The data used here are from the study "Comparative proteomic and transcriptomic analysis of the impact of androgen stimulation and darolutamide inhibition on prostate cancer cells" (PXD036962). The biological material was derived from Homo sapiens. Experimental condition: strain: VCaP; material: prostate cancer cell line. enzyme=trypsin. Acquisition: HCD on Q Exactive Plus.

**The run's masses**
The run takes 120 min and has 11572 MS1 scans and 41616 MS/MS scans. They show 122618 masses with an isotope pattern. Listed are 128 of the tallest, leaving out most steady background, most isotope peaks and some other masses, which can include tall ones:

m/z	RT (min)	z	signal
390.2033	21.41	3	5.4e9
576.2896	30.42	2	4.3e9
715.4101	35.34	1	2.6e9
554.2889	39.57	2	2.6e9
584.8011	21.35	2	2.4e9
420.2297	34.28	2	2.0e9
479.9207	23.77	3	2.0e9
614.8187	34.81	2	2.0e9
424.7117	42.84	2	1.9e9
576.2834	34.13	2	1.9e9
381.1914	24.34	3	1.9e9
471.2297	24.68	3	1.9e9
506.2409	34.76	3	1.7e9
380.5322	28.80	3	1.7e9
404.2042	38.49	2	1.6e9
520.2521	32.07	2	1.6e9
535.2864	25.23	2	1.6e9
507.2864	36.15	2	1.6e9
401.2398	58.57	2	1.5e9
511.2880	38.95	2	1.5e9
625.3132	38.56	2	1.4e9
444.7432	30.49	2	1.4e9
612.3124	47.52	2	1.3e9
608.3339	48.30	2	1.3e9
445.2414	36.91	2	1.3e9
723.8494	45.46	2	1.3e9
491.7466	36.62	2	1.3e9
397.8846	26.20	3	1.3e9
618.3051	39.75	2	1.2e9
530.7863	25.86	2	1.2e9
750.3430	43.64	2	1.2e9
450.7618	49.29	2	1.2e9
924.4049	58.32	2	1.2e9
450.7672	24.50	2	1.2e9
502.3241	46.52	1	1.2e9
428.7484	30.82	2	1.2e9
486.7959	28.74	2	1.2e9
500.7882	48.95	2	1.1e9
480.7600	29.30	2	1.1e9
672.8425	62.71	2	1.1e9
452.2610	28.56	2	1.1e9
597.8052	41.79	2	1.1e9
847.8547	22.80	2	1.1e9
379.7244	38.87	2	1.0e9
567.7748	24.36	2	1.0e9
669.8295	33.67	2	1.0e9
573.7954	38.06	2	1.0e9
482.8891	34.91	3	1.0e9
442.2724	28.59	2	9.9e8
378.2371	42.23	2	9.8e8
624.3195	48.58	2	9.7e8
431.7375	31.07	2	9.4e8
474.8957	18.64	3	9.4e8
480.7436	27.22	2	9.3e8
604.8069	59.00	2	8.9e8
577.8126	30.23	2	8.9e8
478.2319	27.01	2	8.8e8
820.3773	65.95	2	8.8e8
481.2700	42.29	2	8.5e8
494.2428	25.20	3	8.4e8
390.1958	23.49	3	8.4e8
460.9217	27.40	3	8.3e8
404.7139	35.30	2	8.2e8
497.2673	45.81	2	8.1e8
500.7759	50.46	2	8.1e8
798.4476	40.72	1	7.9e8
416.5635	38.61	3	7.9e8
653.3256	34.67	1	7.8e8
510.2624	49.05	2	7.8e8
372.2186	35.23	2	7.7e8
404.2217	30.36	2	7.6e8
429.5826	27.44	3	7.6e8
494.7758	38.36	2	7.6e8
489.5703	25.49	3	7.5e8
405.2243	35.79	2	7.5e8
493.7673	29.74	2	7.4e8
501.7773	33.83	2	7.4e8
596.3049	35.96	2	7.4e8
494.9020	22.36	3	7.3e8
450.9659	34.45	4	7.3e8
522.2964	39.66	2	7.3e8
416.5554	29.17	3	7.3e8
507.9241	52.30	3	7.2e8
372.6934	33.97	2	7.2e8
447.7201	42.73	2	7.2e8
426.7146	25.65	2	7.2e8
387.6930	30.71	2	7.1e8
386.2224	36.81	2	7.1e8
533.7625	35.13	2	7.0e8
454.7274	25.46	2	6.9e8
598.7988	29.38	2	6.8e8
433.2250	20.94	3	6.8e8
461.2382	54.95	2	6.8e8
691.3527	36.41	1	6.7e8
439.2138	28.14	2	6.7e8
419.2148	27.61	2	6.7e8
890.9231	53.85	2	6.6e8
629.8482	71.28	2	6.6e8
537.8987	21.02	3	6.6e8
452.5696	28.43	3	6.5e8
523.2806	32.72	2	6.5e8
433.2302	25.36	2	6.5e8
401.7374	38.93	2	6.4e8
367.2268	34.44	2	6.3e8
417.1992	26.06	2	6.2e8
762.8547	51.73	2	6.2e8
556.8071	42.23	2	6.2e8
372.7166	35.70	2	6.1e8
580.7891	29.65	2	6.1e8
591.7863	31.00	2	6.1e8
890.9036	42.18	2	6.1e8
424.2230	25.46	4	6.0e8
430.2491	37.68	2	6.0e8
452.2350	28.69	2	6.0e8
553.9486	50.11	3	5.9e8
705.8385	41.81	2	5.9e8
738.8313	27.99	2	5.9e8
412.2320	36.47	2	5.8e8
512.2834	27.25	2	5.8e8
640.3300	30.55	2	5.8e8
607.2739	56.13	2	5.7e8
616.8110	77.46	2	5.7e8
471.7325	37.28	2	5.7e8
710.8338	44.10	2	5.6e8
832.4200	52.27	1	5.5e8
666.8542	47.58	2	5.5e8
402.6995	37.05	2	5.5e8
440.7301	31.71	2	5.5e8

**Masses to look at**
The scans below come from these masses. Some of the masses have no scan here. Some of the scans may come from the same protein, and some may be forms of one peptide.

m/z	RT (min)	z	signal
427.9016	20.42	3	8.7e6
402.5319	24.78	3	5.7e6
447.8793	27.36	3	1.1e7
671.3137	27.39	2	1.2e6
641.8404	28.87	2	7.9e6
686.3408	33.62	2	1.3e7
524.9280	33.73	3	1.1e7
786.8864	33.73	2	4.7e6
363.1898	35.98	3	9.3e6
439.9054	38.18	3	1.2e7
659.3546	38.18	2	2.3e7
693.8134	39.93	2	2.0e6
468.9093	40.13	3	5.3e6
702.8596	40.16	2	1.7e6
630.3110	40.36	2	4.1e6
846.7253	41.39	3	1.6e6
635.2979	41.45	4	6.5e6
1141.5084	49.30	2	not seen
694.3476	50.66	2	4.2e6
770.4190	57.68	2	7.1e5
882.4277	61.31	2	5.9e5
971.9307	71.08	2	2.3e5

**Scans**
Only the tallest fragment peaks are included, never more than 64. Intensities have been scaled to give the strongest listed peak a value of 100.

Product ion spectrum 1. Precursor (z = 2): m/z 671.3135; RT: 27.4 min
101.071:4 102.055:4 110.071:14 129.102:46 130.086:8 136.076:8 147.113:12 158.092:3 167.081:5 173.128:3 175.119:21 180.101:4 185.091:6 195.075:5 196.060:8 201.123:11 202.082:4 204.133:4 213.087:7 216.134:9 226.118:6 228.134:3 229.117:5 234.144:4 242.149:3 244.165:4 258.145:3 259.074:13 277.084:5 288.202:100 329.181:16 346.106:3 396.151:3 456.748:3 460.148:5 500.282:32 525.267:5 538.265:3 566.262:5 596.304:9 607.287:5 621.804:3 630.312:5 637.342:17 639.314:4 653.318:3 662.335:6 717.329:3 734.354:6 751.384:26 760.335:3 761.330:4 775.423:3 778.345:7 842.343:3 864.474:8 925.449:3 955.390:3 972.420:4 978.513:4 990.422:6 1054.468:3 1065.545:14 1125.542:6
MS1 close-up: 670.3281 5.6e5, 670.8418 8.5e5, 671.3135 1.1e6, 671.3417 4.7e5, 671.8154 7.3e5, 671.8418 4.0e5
Fragment ions: 175.119 y1 | 288.202 y2 | 500.282 y4 | 637.342 y5 | 751.384 y6 | 864.474 y7 | 978.513 y8 | 1065.545 y9 | 277.084 b2 | 842.343 b7 | 158.092 y1-17 | 734.354 y6-17 | 213.087 b2-64 | 259.074 b2-18 | 346.106 b3-18 | 460.148 b4-18 | 778.345 b7-64 | 990.422 b9-64 | 102.055 a1 | 639.314 prec-64^2+ | 201.123 int. DI-28 | 202.082 int. SN | 228.134 int. NI | 229.117 int. DI | 110.071 immonium H
Best candidate: EM(ox)SNINHPDIR, almost certain

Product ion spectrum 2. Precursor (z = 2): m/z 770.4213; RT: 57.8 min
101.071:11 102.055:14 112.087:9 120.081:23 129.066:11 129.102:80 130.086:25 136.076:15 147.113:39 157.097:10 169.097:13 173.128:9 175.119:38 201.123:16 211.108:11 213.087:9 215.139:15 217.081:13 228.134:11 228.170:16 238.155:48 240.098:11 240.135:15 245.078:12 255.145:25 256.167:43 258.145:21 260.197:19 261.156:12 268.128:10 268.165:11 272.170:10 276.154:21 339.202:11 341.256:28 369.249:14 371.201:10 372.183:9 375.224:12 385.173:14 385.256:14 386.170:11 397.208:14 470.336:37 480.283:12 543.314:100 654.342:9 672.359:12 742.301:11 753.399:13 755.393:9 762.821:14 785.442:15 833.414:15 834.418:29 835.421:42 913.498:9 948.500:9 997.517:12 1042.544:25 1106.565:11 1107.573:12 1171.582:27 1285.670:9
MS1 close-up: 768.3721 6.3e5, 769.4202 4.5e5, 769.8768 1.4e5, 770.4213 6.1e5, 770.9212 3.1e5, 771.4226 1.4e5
Fragment ions: 147.113 y1 | 276.154 y2 | 375.224 y3 | 543.314 y5 | 672.359 y6 | 785.442 y7 | 913.498 y8 | 1042.544 y9 | 1171.582 y10 | 157.097 b1 | 256.167 b2 | 369.249 b3 | 755.393 b6 | 997.517 b8 | 130.086 y1-17 | 258.145 y2-18 | 654.342 y6-18 | 238.155 b2-18 | 480.283 b4-18 | 129.102 a1 | 228.170 a2 | 341.256 a3 | 169.097 int. PA | 268.165 int. PAV | 397.208 int. EPAV | 101.071 immonium Q | 102.055 immonium E
Best candidate: (fo)-KVIEEQLEPAVEK, more likely than not; K(fo)VIEEQLEPAVEK, less likely
The doubt is over which residue is modified.

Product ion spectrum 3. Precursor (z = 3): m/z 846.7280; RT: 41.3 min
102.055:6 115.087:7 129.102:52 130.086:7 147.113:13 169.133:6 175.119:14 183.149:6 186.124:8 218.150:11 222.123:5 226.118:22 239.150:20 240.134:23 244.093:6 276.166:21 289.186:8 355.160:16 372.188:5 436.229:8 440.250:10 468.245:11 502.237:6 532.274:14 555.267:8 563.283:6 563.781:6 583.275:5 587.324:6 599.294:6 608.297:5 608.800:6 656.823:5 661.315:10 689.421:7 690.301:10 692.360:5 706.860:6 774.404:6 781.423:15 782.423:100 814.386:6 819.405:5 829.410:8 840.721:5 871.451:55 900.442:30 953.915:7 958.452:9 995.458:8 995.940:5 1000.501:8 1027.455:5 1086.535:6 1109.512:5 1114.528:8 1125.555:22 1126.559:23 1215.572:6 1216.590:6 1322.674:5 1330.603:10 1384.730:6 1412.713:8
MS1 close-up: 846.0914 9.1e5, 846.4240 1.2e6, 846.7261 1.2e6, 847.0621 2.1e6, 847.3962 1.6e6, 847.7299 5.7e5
Fragment ions: 147.113 y1 | 218.150 y2 | 289.186 y3 | 532.274 y5 | 661.315 y6 | 774.404 y7 | 871.451 y8 | 436.229 y8^2+ | 1000.501 y9 | 1114.528 y10 | 1330.603 y12 | 953.915 y17^2+ | 1027.455 y18^2+ | 372.188 b3 | 129.102 y1-18 | 130.086 y1-17 | 995.458 y18-64^2+ | 239.150 b2-18 | 240.134 b2-17 | 355.160 b3-17 | 468.245 b4-17 | 840.721 prec-18^3+ | 583.275 int. PIENE | 102.055 immonium E
Best candidate: QKDIFAM(ox)DDKSENEPIENEAAK, almost certain

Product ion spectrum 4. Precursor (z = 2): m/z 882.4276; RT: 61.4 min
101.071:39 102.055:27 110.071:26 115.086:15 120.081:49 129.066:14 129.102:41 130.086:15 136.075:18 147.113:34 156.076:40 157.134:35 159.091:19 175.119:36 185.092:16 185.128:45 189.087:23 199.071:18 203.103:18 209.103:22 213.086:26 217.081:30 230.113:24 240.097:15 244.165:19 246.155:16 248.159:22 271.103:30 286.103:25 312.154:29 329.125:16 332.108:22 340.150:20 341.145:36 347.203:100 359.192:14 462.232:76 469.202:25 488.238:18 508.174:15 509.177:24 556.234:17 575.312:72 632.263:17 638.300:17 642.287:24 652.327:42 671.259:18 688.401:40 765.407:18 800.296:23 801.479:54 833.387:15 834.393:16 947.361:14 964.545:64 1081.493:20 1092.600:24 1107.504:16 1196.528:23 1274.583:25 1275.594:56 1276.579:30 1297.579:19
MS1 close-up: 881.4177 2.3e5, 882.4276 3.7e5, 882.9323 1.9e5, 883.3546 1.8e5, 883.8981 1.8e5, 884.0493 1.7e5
Fragment ions: 175.119 y1 | 246.155 y2 | 347.203 y3 | 462.232 y4 | 575.312 y5 | 688.401 y6 | 801.479 y7 | 964.545 y8 | 1092.600 y9 | 217.081 b2 | 332.108 b3 | 800.296 b7 | 199.071 b2-18 | 189.087 a2 | 341.145 int. PDQ | 469.202 int. PDQQ | 632.263 int. PDQQY | 101.071 immonium Q | 102.055 immonium E | 136.075 immonium Y
Best candidate: SEDPDQQYLILN(deam)TAR, almost certain

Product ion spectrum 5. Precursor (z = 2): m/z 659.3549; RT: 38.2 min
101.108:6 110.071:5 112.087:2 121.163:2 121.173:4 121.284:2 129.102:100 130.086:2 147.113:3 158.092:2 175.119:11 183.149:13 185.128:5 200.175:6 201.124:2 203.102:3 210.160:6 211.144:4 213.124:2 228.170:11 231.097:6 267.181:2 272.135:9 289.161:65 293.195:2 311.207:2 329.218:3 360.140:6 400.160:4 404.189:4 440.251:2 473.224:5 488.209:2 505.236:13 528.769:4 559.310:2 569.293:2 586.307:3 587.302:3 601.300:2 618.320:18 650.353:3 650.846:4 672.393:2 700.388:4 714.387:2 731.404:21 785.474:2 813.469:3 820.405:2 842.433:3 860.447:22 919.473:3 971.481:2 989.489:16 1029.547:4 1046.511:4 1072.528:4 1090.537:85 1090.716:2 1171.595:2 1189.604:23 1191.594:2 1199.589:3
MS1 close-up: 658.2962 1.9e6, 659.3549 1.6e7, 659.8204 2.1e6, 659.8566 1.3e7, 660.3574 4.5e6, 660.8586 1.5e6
Fragment ions: 175.119 y1 | 289.161 y2 | 404.189 y3 | 505.236 y4 | 618.320 y5 | 731.404 y6 | 860.447 y7 | 989.489 y8 | 1090.537 y9 | 1189.604 y10 | 228.170 b2 | 329.218 b3 | 587.302 b5 | 700.388 b6 | 813.469 b7 | 1029.547 b9 | 158.092 y1-17 | 272.135 y2-17 | 488.209 y4-17 | 842.433 y7-18 | 971.481 y8-18 | 1072.528 y9-18 | 1171.595 y10-18 | 210.160 b2-18 | 211.144 b2-17 | 311.207 b3-18 | 440.251 b4-18 | 569.293 b5-18 | 101.108 a1 | 200.175 a2 | 559.310 a5 | 672.393 a6 | 785.474 a7 | 650.353 prec-18^2+ | 650.846 prec-17^2+ | 201.124 int. VT | 203.102 int. TE-28 | 231.097 int. TE | 360.140 int. TEE | 473.224 int. TEEL | 112.087 immonium R-17
Best candidate: KVTEELLTDNR, almost certain

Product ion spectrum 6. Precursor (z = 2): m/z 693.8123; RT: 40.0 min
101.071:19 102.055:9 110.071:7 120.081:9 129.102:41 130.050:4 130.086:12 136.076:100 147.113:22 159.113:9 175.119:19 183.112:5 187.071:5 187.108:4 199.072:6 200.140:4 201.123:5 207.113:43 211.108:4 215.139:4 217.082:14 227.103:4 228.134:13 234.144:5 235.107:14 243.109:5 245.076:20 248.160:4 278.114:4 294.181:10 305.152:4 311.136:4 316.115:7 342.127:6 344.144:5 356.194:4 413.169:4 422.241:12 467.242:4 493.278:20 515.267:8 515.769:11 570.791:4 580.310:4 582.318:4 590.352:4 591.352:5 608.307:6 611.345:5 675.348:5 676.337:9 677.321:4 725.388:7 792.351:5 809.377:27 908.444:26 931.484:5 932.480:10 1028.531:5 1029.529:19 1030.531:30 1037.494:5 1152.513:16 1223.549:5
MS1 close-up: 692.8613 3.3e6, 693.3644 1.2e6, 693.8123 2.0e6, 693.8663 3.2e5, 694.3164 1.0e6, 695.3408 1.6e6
Fragment ions: 147.113 y1 | 294.181 y2 | 422.241 y4 | 493.278 y5 | 608.307 y6 | 809.377 y8 | 908.444 y9 | 1037.494 y10 | 1152.513 y11 | 1223.549 y12 | 235.107 b2 | 129.102 y1-18 | 130.086 y1-17 | 677.321 y7-18 | 792.351 y8-17 | 207.113 a2 | 187.071 int. AN(deam) | 217.082 int. N(deam)E-28 | 245.076 int. N(deam)E | 316.115 int. AN(deam)E | 344.144 int. N(deam)EV | 102.055 immonium E | 120.081 immonium F | 136.076 immonium Y
Best candidate: YAN(deam)EVNSDAGAFK, almost certain

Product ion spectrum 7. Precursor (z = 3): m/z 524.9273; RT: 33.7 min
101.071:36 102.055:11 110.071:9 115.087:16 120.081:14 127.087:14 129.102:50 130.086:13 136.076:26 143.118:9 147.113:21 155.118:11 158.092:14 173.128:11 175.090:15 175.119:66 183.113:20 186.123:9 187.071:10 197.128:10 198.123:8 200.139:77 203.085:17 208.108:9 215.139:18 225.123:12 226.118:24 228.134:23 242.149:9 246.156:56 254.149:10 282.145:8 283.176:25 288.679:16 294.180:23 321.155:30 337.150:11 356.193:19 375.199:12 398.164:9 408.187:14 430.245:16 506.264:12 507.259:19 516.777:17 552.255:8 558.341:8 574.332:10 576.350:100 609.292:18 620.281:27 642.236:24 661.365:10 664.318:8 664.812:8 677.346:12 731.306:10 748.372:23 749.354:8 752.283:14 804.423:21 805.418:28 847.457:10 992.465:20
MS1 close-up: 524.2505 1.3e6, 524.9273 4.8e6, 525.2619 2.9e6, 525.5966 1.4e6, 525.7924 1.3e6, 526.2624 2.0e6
Fragment ions: 147.113 y1 | 294.180 y2 | 576.350 y5 | 288.679 y5^2+ | 992.465 y9 | 609.292 y11^2+ | 228.134 b2 | 356.193 b3 | 129.102 y1-18 | 130.086 y1-17 | 552.255 y10-17^2+ | 664.318 y12-18^2+ | 664.812 y12-17^2+ | 200.139 a2 | 283.176 int. PGK | 398.164 int. PQGD | 430.245 int. PGKF | 642.236 int. PQGDED | 101.071 immonium Q | 102.055 immonium E | 120.081 immonium F
Best candidate: NLQPQGDEDPGKFK, highly likely

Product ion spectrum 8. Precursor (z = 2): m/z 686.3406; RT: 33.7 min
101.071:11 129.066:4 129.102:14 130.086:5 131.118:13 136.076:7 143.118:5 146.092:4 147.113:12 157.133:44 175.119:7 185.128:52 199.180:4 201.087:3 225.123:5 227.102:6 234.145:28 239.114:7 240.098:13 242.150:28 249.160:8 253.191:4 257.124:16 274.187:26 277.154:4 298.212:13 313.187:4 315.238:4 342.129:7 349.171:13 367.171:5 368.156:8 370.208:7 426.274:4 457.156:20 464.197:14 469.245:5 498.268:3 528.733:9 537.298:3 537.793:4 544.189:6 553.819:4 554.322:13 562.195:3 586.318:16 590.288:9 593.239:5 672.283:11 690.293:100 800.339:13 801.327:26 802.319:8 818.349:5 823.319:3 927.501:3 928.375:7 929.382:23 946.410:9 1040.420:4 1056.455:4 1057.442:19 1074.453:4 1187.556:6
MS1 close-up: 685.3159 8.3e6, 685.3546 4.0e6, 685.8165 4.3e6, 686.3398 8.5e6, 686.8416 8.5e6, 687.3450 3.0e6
Fragment ions: 147.113 y1 | 234.145 y2 | 349.171 y3 | 464.197 y4 | 593.239 y5 | 690.293 y6 | 818.349 y7 | 946.410 y8 | 1187.556 y10 | 185.128 b2 | 298.212 b3 | 426.274 b4 | 129.102 y1-18 | 130.086 y1-17 | 672.283 y6-18 | 800.339 y7-18 | 801.327 y7-17 | 929.382 y8-17 | 1056.455 y9-18 | 1057.442 y9-17 | 528.733 y9-18^2+ | 537.298 b5-17 | 157.133 a2 | 227.102 int. PE | 242.150 int. LQ | 257.124 int. QQ | 342.129 int. PED | 370.208 int. LQQ | 457.156 int. PEDD | 498.268 int. LQQQ | 544.189 int. PEDDS | 101.071 immonium Q
Best candidate: ALLQQQPEDDSK, almost certain

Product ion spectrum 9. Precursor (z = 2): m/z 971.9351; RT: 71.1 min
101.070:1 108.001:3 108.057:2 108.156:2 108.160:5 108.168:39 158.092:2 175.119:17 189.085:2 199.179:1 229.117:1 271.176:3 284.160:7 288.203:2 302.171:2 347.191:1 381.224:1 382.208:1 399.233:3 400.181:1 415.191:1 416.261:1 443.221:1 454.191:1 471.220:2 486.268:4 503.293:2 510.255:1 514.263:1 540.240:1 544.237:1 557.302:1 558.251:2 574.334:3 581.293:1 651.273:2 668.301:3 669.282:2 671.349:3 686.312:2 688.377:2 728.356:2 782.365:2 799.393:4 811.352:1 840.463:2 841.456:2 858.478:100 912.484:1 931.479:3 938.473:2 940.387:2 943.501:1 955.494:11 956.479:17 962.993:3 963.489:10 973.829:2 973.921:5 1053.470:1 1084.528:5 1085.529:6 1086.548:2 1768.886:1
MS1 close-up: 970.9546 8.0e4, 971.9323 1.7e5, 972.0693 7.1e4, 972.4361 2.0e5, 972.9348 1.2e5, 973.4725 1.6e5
Fragment ions: 347.191 y3 | 510.255 y4 | 581.293 y5 | 811.352 y7 | 940.387 y8 | 1053.470 y9 | 189.085 b2 | 302.171 b3 | 284.160 b3-18
Best candidate: TSLIDMNDIEDDAYAEK, highly likely

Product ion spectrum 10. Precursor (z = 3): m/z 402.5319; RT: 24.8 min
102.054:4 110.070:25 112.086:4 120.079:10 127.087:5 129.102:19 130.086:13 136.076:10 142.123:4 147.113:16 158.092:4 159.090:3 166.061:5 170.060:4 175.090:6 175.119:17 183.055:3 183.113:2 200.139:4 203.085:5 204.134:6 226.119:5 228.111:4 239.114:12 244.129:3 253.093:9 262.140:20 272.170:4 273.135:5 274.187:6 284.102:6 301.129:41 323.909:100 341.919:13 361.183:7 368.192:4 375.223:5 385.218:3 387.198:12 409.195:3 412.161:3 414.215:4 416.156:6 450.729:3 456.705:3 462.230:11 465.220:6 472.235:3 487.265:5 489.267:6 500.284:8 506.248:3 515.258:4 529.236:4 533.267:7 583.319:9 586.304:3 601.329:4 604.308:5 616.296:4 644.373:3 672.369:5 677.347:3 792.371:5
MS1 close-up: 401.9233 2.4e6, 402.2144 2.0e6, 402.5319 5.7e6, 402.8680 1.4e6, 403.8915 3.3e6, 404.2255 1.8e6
Fragment ions: 147.113 y1 | 262.140 y2 | 375.223 y3 | 489.267 y4 | 677.347 y6 | 792.371 y7 | 465.220 y8^2+ | 414.215 b3 | 529.236 b4 | 129.102 y1-18 | 130.086 y1-17 | 244.129 y2-18 | 472.235 y4-17 | 456.705 y8-17^2+ | 416.156 int. YHD | 110.070 immonium H | 136.076 immonium Y
Best candidate: LYHDSTNIDK, almost certain
Looks chimeric with: RTELTAATGER [z=3] - 175.119 y1 | 361.183 y3 | 387.198 b3 | 462.230 y4 | 500.284 b4 | 533.267 y5 | 601.329 b5 | 604.308 y6 | 672.369 b6

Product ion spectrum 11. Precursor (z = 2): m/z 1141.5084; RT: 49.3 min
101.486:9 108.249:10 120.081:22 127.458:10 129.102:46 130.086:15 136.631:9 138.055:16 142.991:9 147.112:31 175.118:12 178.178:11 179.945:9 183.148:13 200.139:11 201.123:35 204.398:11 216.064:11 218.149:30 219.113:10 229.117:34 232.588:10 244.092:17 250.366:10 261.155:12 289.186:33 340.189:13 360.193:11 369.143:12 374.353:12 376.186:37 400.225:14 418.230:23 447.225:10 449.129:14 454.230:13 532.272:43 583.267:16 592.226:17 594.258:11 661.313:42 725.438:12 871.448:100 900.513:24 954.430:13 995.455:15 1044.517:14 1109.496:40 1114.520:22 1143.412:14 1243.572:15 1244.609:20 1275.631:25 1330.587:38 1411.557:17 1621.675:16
Relative to scan 3, this peptide measures about 256.16 Da lighter. Recurring here: that scan's y1, y2, y3, y5, y6, y8, y10 and y12.
Fragment ions: 147.112 y1 | 218.149 y2 | 289.186 y3 | 418.230 y4 | 532.272 y5 | 661.313 y6 | 871.448 y8 | 1114.520 y10 | 1243.572 y11 | 1330.587 y12 | 229.117 b2 | 376.186 b3 | 447.225 b4 | 594.258 b5 | 1411.557 b12 | 1621.675 b14 | 129.102 y1-18 | 130.086 y1-17 | 200.139 y2-18 | 201.123 a2 | 219.113 int. FA | 244.092 int. EN | 449.129 int. AM(ox)DD | 454.230 int. NEPI | 583.267 int. PIENE | 120.081 immonium F
Best candidate: DIFAM(ox)DDKSENEPIENEAAK, almost certain

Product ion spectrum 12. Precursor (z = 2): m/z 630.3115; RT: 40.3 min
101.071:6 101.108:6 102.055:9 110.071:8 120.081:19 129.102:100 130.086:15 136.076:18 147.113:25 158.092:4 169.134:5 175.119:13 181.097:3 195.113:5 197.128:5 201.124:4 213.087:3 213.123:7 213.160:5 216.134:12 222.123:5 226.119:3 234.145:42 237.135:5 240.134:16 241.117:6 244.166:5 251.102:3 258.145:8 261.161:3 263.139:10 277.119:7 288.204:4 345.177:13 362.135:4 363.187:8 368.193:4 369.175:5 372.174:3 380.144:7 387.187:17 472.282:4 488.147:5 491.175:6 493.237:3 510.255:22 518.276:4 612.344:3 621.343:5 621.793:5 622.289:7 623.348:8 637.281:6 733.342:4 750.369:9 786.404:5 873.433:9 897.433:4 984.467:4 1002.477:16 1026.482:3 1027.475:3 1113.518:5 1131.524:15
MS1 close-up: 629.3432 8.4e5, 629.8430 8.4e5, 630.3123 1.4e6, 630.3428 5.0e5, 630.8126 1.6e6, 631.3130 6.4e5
Fragment ions: 147.113 y1 | 234.145 y2 | 363.187 y3 | 510.255 y4 | 786.404 y6 | 873.433 y7 | 1002.477 y8 | 1131.524 y9 | 258.145 b2 | 387.187 b3 | 637.281 b5 | 750.369 b6 | 897.433 b7 | 1026.482 b8 | 1113.518 b9 | 129.102 y1-18 | 130.086 y1-17 | 216.134 y2-18 | 345.177 y3-18 | 984.467 y8-18 | 240.134 b2-18 | 241.117 b2-17 | 369.175 b3-18 | 733.342 b6-17 | 101.108 a1 | 621.793 prec-17^2+ | 251.102 int. SY | 261.161 int. IF | 277.119 int. FE | 362.135 int. ESY-18 | 380.144 int. ESY | 102.055 immonium E | 120.081 immonium F | 136.076 immonium Y | 622.289 prec-17^2+ M+1
Best candidate: KEESYIFESK, almost certain

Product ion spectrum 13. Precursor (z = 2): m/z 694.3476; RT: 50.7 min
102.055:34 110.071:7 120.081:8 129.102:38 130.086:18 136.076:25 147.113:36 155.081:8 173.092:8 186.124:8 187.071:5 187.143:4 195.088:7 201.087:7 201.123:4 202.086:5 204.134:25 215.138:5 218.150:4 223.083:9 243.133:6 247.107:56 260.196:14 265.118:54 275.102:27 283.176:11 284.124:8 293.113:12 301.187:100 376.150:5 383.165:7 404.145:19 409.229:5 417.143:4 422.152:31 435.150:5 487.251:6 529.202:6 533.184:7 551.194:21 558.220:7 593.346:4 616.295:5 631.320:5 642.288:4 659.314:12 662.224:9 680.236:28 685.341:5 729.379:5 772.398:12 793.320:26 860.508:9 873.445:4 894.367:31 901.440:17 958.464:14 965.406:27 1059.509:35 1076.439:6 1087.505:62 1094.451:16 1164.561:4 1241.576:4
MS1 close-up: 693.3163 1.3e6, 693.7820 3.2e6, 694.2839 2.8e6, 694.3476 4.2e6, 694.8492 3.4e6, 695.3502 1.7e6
Fragment ions: 147.113 y1 | 204.134 y2 | 301.187 y3 | 487.251 y5 | 616.295 y6 | 729.379 y7 | 383.165 b3 | 659.314 b5 | 772.398 b6 | 901.440 b7 | 958.464 b8 | 1087.505 b9 | 1241.576 b11 | 129.102 y1-18 | 130.086 y1-17 | 186.124 y2-18 | 283.176 y3-18 | 529.202 b4-17 | 642.288 b5-17 | 631.320 a5 | 873.445 a7 | 1059.509 a9 | 685.341 prec-18^2+ | 284.124 int. GEP | 102.055 immonium E | 136.076 immonium Y
Best candidate: (pyro)-QRDYILEGEPGK, almost certain

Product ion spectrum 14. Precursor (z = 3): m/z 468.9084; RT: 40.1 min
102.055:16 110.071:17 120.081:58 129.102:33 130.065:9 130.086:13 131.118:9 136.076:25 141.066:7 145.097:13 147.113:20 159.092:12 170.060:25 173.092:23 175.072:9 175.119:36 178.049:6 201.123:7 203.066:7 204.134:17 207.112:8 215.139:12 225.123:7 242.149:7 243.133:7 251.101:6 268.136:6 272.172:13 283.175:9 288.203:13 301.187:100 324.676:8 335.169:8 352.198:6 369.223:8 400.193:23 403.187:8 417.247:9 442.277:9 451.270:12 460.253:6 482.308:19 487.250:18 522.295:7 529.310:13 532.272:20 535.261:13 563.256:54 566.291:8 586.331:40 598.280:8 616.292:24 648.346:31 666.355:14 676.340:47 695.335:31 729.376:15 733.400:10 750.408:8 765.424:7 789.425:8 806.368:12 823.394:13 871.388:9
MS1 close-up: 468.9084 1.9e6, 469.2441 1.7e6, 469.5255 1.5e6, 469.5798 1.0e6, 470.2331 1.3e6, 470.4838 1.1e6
Compared with scan 13, the neutral mass is about 17.02 Da heavier. Shared peaks include that scan's y1, y2, y3, y5, y6 and y7. Moved by the same mass: scan 13's b3 to 400.193, b5 to 676.340, b6 to 789.425.
Fragment ions: 147.113 y1 | 204.134 y2 | 301.187 y3 | 487.250 y5 | 616.292 y6 | 729.376 y7 | 400.193 b3 | 563.256 b4 | 676.340 b5 | 789.425 b6 | 129.102 y1-18 | 130.086 y1-17 | 283.175 y3-18 | 598.280 y6-18 | 535.261 a4 | 648.346 a5 | 102.055 immonium E | 136.076 immonium Y
Best candidate: QRDYILEGEPGK, almost certain

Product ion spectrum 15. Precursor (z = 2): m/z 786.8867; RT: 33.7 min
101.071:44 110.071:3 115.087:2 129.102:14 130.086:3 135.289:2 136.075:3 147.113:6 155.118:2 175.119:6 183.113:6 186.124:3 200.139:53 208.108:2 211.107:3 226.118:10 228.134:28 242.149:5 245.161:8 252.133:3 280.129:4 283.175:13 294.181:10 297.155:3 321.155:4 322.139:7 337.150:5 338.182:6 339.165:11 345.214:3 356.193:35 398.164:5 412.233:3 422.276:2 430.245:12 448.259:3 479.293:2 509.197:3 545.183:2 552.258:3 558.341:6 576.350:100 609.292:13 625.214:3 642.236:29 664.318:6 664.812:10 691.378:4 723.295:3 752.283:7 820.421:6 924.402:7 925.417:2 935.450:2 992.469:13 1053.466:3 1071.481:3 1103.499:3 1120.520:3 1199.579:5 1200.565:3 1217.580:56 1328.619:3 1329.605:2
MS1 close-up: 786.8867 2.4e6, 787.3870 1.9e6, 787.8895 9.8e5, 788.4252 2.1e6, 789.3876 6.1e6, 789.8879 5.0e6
The same neutral mass as scan 7, in a different charge state and at about the same time. The peaks in common include scan 7's b2, b3, y1, y2, y5, y9 and y11^2+.
Fragment ions: 147.113 y1 | 294.181 y2 | 422.276 y3 | 479.293 y4 | 576.350 y5 | 691.378 y6 | 820.421 y7 | 935.450 y8 | 992.469 y9 | 1120.520 y10 | 1217.580 y11 | 609.292 y11^2+ | 228.134 b2 | 356.193 b3 | 129.102 y1-18 | 130.086 y1-17 | 1103.499 y10-17 | 552.258 y10-17^2+ | 1199.579 y11-18 | 1328.619 y12-17 | 664.318 y12-18^2+ | 664.812 y12-17^2+ | 211.107 b2-17 | 338.182 b3-18 | 339.165 b3-17 | 200.139 a2 | 186.124 int. GK | 226.118 int. QP | 242.149 int. LQ | 283.175 int. PGK | 398.164 int. PQGD | 430.245 int. PGKF | 642.236 int. PQGDED | 101.071 immonium Q
Best candidate: NLQPQGDEDPGKFK, almost certain

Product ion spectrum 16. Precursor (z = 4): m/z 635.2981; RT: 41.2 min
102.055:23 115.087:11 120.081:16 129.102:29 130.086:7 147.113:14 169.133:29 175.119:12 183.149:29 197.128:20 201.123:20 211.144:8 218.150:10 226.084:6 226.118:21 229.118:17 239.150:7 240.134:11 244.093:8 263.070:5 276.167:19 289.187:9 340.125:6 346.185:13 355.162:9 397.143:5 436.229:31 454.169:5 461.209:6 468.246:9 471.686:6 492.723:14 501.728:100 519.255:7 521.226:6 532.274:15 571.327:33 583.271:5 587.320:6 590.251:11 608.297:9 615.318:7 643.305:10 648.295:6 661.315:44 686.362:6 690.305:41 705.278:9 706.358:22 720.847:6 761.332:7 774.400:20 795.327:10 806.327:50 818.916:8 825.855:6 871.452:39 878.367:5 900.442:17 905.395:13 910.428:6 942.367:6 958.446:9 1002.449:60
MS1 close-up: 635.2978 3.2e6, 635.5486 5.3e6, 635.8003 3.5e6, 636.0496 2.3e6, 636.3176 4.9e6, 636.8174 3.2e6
The same neutral mass as scan 3, in a different charge state and at about the same time. The peaks in common include scan 3's y1, y2, y3, y5, y6, y7, y8 and y8^2+.
Fragment ions: 147.113 y1 | 218.150 y2 | 289.187 y3 | 532.274 y5 | 661.315 y6 | 774.400 y7 | 871.452 y8 | 436.229 y8^2+ | 648.295 b11^2+ | 129.102 y1-18 | 130.086 y1-17 | 201.123 y2-17 | 643.305 y6-18 | 720.847 y13-18^2+ | 239.150 b2-18 | 240.134 b2-17 | 120.081 b2-18^2+ | 355.162 b3-17 | 468.246 b4-17 | 615.318 b5-17 | 825.855 b14-17^2+ | 583.271 int. PIENE | 102.055 immonium E
Best candidate: QKDIFAM(ox)DDKSENEPIENEAAK, highly likely

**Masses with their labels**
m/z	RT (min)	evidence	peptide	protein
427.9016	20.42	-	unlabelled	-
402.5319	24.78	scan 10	LYHDSTNIDK	ARHGAP5
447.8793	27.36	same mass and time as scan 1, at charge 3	EM(ox)SNINHPDIR	MON2
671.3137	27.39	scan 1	EM(ox)SNINHPDIR	MON2
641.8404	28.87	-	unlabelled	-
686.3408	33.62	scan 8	ALLQQQPEDDSK	SRP68
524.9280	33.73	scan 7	NLQPQGDEDPGKFK	TBC1D9B
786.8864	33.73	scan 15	NLQPQGDEDPGKFK	TBC1D9B
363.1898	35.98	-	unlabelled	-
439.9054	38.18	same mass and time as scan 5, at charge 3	KVTEELLTDNR	SRP68
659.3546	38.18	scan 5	KVTEELLTDNR	SRP68
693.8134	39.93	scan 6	YAN(deam)EVNSDAGAFK	SRP68
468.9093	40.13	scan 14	QRDYILEGEPGK	SRP68
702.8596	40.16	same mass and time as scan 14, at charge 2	QRDYILEGEPGK	SRP68
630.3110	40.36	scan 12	KEESYIFESK	LRP11
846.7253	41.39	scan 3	QKDIFAM(ox)DDKSENEPIENEAAK	SUCLG2
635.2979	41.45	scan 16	QKDIFAM(ox)DDKSENEPIENEAAK	SUCLG2
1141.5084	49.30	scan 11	DIFAM(ox)DDKSENEPIENEAAK	SUCLG2
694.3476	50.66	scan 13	(pyro)-QRDYILEGEPGK	SRP68
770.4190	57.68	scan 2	(fo)-KVIEEQLEPAVEK (site uncertain)	LRPPRC
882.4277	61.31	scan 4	SEDPDQQYLILN(deam)TAR	VPS35
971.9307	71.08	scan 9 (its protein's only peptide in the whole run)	TSLIDMNDIEDDAYAEK	FBXL4 (rests on one peptide)

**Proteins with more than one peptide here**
- Scans 3, 11 and 16: 2 peptides of Succinate--CoA ligase [GDP-forming] subunit beta, mitochondrial (SUCLG2, Q96I99). These scans cover residues 270-291 of its 432 residues.
- Scans 5, 6, 8, 13 and 14: 4 peptides of Signal recognition particle subunit SRP68 (SRP68, Q9UHB9). These scans cover residues 112-122, 361-372, 405-416 and 492-504 of its 627 residues.